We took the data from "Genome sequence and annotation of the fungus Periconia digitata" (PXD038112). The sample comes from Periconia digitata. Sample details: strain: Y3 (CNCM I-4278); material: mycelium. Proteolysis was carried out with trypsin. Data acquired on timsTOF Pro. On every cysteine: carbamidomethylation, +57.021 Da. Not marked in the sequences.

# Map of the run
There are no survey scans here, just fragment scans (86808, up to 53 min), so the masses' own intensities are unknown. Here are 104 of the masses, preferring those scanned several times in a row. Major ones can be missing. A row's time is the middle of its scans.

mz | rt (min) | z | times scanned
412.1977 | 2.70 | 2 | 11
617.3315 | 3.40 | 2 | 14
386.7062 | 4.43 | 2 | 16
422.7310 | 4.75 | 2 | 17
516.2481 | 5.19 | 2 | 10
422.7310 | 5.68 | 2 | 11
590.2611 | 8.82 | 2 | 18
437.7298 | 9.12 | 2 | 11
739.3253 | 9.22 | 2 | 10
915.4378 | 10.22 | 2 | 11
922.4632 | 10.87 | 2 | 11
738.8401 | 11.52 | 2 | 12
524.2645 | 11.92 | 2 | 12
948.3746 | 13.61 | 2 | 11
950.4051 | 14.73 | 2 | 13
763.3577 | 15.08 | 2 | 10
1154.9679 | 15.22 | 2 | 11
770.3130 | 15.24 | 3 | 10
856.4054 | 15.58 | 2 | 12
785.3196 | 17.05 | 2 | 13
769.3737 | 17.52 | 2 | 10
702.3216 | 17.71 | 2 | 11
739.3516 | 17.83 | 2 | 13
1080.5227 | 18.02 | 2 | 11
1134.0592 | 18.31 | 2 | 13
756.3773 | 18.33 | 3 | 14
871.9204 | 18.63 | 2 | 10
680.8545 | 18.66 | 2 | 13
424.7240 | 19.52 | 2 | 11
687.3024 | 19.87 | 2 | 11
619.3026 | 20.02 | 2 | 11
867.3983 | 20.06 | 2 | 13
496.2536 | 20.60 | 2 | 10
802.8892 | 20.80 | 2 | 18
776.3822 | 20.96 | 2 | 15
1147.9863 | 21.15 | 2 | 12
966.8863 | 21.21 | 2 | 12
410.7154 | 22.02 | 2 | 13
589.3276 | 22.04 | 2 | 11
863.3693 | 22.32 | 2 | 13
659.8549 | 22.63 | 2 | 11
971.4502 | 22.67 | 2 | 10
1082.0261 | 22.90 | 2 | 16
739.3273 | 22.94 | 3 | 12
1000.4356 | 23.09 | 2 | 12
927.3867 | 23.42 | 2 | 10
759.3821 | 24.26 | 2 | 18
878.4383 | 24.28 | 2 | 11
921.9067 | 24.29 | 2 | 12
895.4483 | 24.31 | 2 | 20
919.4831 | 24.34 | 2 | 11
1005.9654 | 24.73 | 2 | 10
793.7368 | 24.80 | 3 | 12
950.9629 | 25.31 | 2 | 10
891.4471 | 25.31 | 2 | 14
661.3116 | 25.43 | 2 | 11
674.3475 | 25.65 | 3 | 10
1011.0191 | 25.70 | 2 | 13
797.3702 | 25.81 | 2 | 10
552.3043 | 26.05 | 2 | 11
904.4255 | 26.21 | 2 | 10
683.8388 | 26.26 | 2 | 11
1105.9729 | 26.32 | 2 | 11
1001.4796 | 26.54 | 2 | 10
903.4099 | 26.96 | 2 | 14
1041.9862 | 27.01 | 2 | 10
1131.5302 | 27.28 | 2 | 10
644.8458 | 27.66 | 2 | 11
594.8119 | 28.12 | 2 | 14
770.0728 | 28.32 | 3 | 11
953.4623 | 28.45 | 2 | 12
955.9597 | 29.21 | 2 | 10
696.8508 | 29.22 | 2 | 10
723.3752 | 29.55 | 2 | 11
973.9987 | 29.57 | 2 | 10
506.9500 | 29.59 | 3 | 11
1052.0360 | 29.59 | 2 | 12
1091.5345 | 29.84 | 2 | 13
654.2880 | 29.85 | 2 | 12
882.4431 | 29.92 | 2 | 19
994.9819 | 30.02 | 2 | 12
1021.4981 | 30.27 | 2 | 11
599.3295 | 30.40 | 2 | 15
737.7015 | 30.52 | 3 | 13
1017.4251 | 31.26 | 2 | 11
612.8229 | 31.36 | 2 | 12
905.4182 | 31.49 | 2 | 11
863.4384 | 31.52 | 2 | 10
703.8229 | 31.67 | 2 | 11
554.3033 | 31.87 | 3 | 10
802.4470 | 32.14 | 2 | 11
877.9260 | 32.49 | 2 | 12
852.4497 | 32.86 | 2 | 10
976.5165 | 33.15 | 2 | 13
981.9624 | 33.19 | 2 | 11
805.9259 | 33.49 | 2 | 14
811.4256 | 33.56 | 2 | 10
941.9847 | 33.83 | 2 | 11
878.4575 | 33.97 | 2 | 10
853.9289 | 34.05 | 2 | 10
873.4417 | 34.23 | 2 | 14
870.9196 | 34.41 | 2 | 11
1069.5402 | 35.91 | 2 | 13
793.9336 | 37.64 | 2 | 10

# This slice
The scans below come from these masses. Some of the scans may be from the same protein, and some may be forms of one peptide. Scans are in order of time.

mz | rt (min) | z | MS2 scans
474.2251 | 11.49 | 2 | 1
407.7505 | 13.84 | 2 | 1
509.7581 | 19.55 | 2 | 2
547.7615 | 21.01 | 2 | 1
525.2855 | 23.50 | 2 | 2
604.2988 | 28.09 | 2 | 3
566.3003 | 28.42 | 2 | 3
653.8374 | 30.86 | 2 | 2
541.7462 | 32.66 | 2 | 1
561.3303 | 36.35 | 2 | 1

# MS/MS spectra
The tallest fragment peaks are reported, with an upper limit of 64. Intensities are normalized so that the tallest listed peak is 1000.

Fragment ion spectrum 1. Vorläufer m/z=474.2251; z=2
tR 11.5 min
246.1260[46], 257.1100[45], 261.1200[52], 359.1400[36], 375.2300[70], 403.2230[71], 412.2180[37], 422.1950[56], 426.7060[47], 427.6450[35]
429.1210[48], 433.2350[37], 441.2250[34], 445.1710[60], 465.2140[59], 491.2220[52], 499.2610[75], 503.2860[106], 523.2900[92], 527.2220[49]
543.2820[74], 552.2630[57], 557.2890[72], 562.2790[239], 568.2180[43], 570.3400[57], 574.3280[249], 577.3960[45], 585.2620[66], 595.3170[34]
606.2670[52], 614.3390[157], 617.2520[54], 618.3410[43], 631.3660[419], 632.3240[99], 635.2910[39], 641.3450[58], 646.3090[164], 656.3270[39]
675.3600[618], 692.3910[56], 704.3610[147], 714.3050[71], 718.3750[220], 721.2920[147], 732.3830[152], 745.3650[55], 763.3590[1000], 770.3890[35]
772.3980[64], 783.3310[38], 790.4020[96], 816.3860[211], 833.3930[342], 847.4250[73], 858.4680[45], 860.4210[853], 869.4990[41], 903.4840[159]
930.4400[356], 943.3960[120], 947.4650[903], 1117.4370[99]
First choice: SPMENIEK
Confidence in the match: 0.95
From: ATP-dependent 6-phosphofructokinase (PDIGIT_LOCUS13410, A0A9W4XTN0)
Fragment matches: {"763.3590": "y6", "860.4210": "y7", "503.2860": "y4", "632.3240": "y5", "445.1710": "b4", "422.1950": "y7-NH3(2+)", "745.3650": "y6-H2O", "783.3310": "b7-H2O"}

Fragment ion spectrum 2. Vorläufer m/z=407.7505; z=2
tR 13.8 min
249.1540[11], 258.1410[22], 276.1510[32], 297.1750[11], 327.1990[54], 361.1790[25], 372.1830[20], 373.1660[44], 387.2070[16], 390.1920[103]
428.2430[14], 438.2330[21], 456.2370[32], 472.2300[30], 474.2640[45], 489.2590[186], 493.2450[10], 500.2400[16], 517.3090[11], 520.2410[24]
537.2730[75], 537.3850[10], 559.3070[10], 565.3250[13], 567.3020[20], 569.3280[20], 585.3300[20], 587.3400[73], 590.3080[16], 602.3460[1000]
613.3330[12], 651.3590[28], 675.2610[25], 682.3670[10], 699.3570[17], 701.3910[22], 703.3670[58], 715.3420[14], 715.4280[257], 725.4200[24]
First choice: VILVNEK
Confidence in the match: 0.99
From: ATP-dependent 6-phosphofructokinase (PDIGIT_LOCUS13410, A0A9W4XTN0)
Fragment matches: {"602.3460": "y5", "715.4280": "y6", "489.2590": "y4", "390.1920": "y3", "327.1990": "int. LVN", "373.1660": "y3-NH3", "456.2370": "int. LVNE", "276.1510": "y2", "472.2300": "y4-NH3", "651.3590": "b6-NH3", "258.1410": "y2-H2O", "372.1830": "y3-H2O"}

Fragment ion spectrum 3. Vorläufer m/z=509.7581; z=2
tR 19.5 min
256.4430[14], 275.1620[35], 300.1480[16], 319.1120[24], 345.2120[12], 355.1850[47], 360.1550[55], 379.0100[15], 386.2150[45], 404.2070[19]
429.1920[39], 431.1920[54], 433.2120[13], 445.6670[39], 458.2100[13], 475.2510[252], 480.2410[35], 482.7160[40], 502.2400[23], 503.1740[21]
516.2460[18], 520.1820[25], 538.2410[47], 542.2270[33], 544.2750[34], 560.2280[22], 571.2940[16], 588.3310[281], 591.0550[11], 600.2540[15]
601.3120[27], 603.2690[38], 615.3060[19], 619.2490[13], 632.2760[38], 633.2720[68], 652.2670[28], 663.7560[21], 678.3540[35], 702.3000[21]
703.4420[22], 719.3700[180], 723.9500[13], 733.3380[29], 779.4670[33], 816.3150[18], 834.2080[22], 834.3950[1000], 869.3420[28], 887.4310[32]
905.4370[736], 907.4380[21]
First choice: IADMIAEAGK
Confidence in the match: 0.99
From: ATP-dependent 6-phosphofructokinase (PDIGIT_LOCUS13410, A0A9W4XTN0)
Fragment matches: {"834.3950": "y8", "905.4370": "y9", "588.3310": "y6", "475.2510": "y5", "719.3700": "y7", "360.1550": "int. DMI", "431.1920": "b4", "544.2750": "b5", "887.4310": "y9-H2O", "615.3060": "b6", "404.2070": "y4", "300.1480": "b3"}

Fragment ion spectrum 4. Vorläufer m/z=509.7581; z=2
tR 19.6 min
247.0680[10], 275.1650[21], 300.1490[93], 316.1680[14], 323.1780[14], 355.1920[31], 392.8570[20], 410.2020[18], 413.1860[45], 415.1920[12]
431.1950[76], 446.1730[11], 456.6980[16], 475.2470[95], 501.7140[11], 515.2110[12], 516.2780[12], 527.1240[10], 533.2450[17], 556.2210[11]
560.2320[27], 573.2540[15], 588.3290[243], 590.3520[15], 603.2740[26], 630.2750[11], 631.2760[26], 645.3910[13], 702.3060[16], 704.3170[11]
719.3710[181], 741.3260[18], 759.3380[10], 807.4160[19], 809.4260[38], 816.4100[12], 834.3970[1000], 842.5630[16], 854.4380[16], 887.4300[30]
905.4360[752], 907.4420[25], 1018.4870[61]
Same precursor as scan 3 and at about the same time. Recurring here: scan 3's b3, b4, y5, y6, y7, y8 and y9.
First choice: IADMIAEAGK
Confidence in the match: 0.99
From: ATP-dependent 6-phosphofructokinase (PDIGIT_LOCUS13410, A0A9W4XTN0)
Fragment matches: {"834.3970": "y8", "905.4360": "y9", "588.3290": "y6", "719.3710": "y7", "475.2470": "y5", "300.1490": "b3", "431.1950": "b4", "413.1860": "b4-H2O", "887.4300": "y9-H2O", "275.1650": "y3", "316.1680": "int. MIA"}

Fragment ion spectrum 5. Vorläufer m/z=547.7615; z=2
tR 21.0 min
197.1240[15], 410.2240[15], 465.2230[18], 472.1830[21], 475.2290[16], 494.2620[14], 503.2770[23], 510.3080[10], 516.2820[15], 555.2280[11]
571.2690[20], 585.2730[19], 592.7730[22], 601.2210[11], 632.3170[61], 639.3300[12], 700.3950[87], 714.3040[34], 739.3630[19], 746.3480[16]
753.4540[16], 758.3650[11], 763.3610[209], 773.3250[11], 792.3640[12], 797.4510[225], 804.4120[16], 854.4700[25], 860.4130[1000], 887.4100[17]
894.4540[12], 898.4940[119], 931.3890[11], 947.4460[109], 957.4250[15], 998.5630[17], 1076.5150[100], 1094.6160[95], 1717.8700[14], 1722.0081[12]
Against scan 1, the neutral mass is about 147.07 Da heavier. Shared peaks include scan 1's y4, y5, y6 and y7.
First choice: FSPMENIEK
Confidence in the match: 0.99
From: ATP-dependent 6-phosphofructokinase (PDIGIT_LOCUS13410, A0A9W4XTN0)
Fragment matches: {"860.4130": "y7", "763.3610": "y6", "947.4460": "y8", "632.3170": "y5", "714.3040": "int. PMENIE", "503.2770": "y4", "472.1830": "int. PMEN", "465.2230": "y8-H2O(2+)", "931.3890": "b8-NH3"}

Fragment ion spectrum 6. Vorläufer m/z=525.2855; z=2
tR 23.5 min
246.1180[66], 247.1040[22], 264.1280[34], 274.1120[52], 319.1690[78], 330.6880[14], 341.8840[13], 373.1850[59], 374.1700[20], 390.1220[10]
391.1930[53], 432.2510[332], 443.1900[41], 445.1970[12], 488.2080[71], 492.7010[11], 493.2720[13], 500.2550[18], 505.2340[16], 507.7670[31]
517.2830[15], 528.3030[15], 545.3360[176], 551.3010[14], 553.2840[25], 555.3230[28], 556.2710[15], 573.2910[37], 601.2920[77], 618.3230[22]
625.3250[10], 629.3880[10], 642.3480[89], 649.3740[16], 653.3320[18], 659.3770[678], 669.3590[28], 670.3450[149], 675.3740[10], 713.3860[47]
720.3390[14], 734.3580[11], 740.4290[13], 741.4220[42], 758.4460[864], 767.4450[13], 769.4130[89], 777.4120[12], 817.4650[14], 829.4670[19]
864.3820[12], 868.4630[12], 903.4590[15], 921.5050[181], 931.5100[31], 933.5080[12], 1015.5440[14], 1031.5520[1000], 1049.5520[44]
First choice: QYVNILSGR
Confidence in the match: 0.99
From: ATP-dependent 6-phosphofructokinase (PDIGIT_LOCUS13410, A0A9W4XTN0)
Fragment matches: {"758.4460": "y7", "659.3770": "y6", "432.2510": "y4", "921.5050": "y8", "545.3360": "y5", "642.3480": "y6-NH3", "319.1690": "y3", "601.2920": "b5-NH3", "488.2080": "b4-NH3", "373.1850": "b3-H2O", "391.1930": "b3", "274.1120": "b2-H2O", "713.3860": "b6-H2O", "741.4220": "y7-NH3", "264.1280": "a2", "618.3230": "b5", "374.1700": "b3-NH3", "505.2340": "b4", "528.3030": "y5-NH3", "740.4290": "y7-H2O"}

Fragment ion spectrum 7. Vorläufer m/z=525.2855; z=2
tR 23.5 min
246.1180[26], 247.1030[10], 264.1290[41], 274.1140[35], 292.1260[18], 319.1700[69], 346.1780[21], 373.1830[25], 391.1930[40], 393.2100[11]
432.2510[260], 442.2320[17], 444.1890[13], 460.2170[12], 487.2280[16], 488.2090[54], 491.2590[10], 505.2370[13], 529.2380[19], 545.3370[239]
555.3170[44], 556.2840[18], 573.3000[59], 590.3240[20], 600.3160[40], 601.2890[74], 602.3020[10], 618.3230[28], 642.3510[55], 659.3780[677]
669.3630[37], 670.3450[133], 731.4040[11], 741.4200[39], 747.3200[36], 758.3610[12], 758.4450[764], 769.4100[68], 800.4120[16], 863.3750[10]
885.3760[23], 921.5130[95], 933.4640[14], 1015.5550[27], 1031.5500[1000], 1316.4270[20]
The same precursor as scan 6 and at about the same time. Recurring here: that scan's b4, b5, y3, y4, y5, y6, y7 and y8.
First choice: QYVNILSGR
Confidence in the match: 0.99
From: ATP-dependent 6-phosphofructokinase (PDIGIT_LOCUS13410, A0A9W4XTN0)
Fragment matches: {"758.4450": "y7", "659.3780": "y6", "432.2510": "y4", "545.3370": "y5", "921.5130": "y8", "601.2890": "b5-NH3", "319.1700": "y3", "642.3510": "y6-NH3", "488.2090": "b4-NH3", "264.1290": "a2", "600.3160": "b5-H2O", "391.1930": "b3", "741.4200": "y7-NH3", "274.1140": "b2-H2O", "618.3230": "b5", "373.1830": "b3-H2O", "590.3240": "a5", "292.1260": "b2", "487.2280": "b4-H2O", "505.2370": "b4", "731.4040": "b6"}

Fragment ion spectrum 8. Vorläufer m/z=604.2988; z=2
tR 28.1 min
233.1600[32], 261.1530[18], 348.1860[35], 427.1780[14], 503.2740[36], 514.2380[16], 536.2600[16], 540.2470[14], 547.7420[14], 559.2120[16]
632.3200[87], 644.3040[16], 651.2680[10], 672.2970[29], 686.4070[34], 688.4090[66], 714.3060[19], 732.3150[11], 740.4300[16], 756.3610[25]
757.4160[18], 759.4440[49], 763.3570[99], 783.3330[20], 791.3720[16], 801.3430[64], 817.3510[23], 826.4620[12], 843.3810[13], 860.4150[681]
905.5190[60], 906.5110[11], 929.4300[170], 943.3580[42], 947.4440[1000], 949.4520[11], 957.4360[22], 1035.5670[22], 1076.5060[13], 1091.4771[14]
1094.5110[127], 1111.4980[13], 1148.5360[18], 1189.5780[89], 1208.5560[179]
Against scan 5, this peptide measures about 113.07 Da heavier. Shared peaks include that scan's y4, y5, y6, y7 and y8.
First choice: LFSPMENIEK
Confidence in the match: 0.99
From: ATP-dependent 6-phosphofructokinase (PDIGIT_LOCUS13410, A0A9W4XTN0)
Fragment matches: {"947.4440": "y8", "860.4150": "y7", "929.4300": "y8-H2O", "1094.5110": "y9", "763.3570": "y6", "632.3200": "y5", "801.3430": "b7-H2O", "503.2740": "y4", "348.1860": "b3", "233.1600": "a2", "714.3060": "int. PMENIE", "261.1530": "b2", "843.3810": "y7-NH3", "1076.5060": "y9-H2O"}

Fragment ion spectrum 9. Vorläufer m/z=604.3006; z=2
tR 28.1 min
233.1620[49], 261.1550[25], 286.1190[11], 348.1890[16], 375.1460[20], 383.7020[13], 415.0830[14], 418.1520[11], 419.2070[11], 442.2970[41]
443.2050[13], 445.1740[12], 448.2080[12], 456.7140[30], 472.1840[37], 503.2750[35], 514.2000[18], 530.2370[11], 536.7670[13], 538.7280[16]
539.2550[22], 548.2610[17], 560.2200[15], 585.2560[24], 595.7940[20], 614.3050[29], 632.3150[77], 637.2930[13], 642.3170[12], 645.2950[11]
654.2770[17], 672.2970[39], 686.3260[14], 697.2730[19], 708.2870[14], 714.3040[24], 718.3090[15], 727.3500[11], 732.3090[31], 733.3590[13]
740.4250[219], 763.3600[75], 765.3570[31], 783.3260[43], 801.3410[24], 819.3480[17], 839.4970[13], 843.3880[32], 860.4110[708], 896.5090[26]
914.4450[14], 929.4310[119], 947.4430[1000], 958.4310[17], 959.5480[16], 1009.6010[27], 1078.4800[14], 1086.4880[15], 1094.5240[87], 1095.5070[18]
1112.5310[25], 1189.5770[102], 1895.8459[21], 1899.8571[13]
The same precursor as scan 8 and at about the same time. Shared peaks include scan 8's b2, b3, y4, y5, y6, y7, y8 and y9.
First choice: LFSPMENIEK
Confidence in the match: 0.99
From: ATP-dependent 6-phosphofructokinase (PDIGIT_LOCUS13410, A0A9W4XTN0)
Fragment matches: {"947.4430": "y8", "860.4110": "y7", "929.4310": "y8-H2O", "1094.5240": "y9", "632.3150": "y5", "763.3600": "y6", "233.1620": "a2", "472.1840": "int. PMEN", "503.2750": "y4", "843.3880": "y7-NH3", "614.3050": "y5-H2O", "261.1550": "b2", "801.3410": "b7-H2O", "714.3040": "int. PMENIE", "539.2550": "y9-NH3(2+)", "595.7940": "p-NH3(2+)", "819.3480": "b7", "348.1890": "b3", "914.4450": "b8-H2O", "445.1740": "int. SPME"}

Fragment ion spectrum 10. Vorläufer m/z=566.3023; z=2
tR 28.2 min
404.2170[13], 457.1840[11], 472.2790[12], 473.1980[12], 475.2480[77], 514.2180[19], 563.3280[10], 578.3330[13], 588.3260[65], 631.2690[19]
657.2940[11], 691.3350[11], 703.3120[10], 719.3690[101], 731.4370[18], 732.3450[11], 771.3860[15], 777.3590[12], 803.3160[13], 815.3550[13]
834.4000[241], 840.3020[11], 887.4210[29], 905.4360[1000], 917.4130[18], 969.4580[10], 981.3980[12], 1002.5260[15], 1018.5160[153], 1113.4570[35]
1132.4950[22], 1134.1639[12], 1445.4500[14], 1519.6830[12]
Relative to scan 3, this peptide measures about 113.09 Da heavier. The peaks in common include that scan's y4, y5, y6, y7, y8 and y9.
First choice: IIADMIAEAGK
Confidence in the match: 0.99
From: ATP-dependent 6-phosphofructokinase (PDIGIT_LOCUS13410, A0A9W4XTN0)
Fragment matches: {"905.4360": "y9", "834.4000": "y8", "1018.5160": "y10", "719.3690": "y7", "475.2480": "y5", "588.3260": "y6", "887.4210": "y9-H2O", "404.2170": "y4"}

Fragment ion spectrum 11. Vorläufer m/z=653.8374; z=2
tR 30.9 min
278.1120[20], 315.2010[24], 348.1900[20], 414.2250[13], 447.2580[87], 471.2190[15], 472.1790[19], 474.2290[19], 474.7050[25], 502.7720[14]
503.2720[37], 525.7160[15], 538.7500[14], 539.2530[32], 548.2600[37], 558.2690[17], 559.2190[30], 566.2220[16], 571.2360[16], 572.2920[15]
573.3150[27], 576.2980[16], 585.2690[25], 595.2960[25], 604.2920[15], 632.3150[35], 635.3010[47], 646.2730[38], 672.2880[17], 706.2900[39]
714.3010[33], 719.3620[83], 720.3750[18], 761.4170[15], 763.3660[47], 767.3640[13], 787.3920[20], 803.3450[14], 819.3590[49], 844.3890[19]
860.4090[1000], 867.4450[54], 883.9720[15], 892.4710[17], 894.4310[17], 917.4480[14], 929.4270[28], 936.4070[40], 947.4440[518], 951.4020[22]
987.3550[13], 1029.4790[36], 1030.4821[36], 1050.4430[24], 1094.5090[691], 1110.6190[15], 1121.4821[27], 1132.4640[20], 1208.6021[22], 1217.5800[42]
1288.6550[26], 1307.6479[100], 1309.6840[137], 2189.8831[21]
Relative to scan 9, this peptide measures about 99.07 Da heavier. Recurring here: that scan's y4, y5, y6, y7, y8 and y9. Moved by the same mass: that scan's b3 to 447.2580 (b4 here).
First choice: VLFSPMENIEK
Confidence in the match: 0.99
From: ATP-dependent 6-phosphofructokinase (PDIGIT_LOCUS13410, A0A9W4XTN0)
Fragment matches: {"860.4090": "y7", "1094.5090": "y9", "947.4440": "y8", "447.2580": "b4", "763.3660": "y6", "503.2720": "y4", "632.3150": "y5", "539.2530": "y9-NH3(2+)", "929.4270": "y8-H2O", "585.2690": "int. PMENI", "595.2960": "y10-H2O(2+)", "348.1900": "int. LFS", "474.2290": "y8(2+)", "604.2920": "y10(2+)", "538.7500": "y9-H2O(2+)"}

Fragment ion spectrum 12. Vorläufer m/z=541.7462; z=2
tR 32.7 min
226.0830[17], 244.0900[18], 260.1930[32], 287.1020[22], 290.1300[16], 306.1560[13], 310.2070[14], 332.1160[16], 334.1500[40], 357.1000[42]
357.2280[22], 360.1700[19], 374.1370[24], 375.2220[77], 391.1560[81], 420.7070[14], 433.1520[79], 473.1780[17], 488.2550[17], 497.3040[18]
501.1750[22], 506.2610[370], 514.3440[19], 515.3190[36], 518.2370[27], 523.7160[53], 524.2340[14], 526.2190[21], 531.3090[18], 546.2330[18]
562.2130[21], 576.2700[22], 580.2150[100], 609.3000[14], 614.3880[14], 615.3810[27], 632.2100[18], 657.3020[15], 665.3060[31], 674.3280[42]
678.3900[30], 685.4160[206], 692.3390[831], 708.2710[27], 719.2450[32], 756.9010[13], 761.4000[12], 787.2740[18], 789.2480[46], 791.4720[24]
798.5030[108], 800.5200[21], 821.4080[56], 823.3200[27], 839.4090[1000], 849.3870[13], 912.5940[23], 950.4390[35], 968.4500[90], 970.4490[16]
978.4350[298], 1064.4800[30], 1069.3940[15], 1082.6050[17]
First choice: NEFWMDLK
Confidence in the match: 0.99
From: ATP-dependent 6-phosphofructokinase (PDIGIT_LOCUS13410, A0A9W4XTN0)
Fragment matches: {"839.4090": "y6", "692.3390": "y5", "506.2610": "y4", "580.2150": "int. FWMD", "968.4500": "y7", "391.1560": "b3", "433.1520": "int. WMD", "375.2220": "y3", "821.4080": "y6-H2O", "674.3280": "y5-H2O", "334.1500": "int. FW", "950.4390": "y7-H2O", "260.1930": "y2", "823.3200": "b6", "708.2710": "b5", "374.1370": "b3-NH3", "546.2330": "int. WMDL", "244.0900": "b2", "488.2550": "y4-H2O", "226.0830": "b2-H2O", "306.1560": "int. FW-CO"}

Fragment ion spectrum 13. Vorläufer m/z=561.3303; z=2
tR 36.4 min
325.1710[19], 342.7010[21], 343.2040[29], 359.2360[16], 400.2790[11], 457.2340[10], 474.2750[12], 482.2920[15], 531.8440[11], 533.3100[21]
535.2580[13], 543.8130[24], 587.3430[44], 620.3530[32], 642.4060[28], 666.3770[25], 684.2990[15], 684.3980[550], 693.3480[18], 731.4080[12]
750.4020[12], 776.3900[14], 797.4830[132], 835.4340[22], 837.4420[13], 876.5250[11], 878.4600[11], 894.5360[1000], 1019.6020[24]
First choice: NLPLPLDALR
Confidence in the match: 0.99
From: Uncharacterized protein (PDIGIT_LOCUS8231, A0A9W4UG83)
Fragment matches: {"894.5360": "y8", "684.3980": "y6", "797.4830": "y7", "587.3430": "y5", "666.3770": "y6-H2O", "342.7010": "y6(2+)", "359.2360": "y3", "876.5250": "y8-H2O", "457.2340": "y4-NH3"}

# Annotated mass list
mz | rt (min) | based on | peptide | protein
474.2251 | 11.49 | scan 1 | SPMENIEK | ATP-dependent 6-phosphofructokinase (A0A9W4XTN0)
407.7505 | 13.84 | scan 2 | VILVNEK | ATP-dependent 6-phosphofructokinase (A0A9W4XTN0)
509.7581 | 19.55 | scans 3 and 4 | IADMIAEAGK | ATP-dependent 6-phosphofructokinase (A0A9W4XTN0)
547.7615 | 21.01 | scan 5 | FSPMENIEK | ATP-dependent 6-phosphofructokinase (A0A9W4XTN0)
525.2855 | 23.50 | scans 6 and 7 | QYVNILSGR | ATP-dependent 6-phosphofructokinase (A0A9W4XTN0)
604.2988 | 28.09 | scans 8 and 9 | LFSPMENIEK | ATP-dependent 6-phosphofructokinase (A0A9W4XTN0)
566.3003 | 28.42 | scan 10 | IIADMIAEAGK | ATP-dependent 6-phosphofructokinase (A0A9W4XTN0)
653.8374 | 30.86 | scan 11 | VLFSPMENIEK | ATP-dependent 6-phosphofructokinase (A0A9W4XTN0)
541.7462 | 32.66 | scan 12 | NEFWMDLK | ATP-dependent 6-phosphofructokinase (A0A9W4XTN0)
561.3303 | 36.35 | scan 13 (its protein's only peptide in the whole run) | NLPLPLDALR | Uncharacterized protein (A0A9W4UG83) (rests on one peptide)

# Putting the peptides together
- Scans 1, 2, 3, 4, 5, 6, 7, 8, 9, 10, 11 and 12: 9 peptides of ATP-dependent 6-phosphofructokinase (PDIGIT_LOCUS13410, A0A9W4XTN0). These scans cover residues 636-642, 651-661, 727-737 and 749-765 of its 771 residues.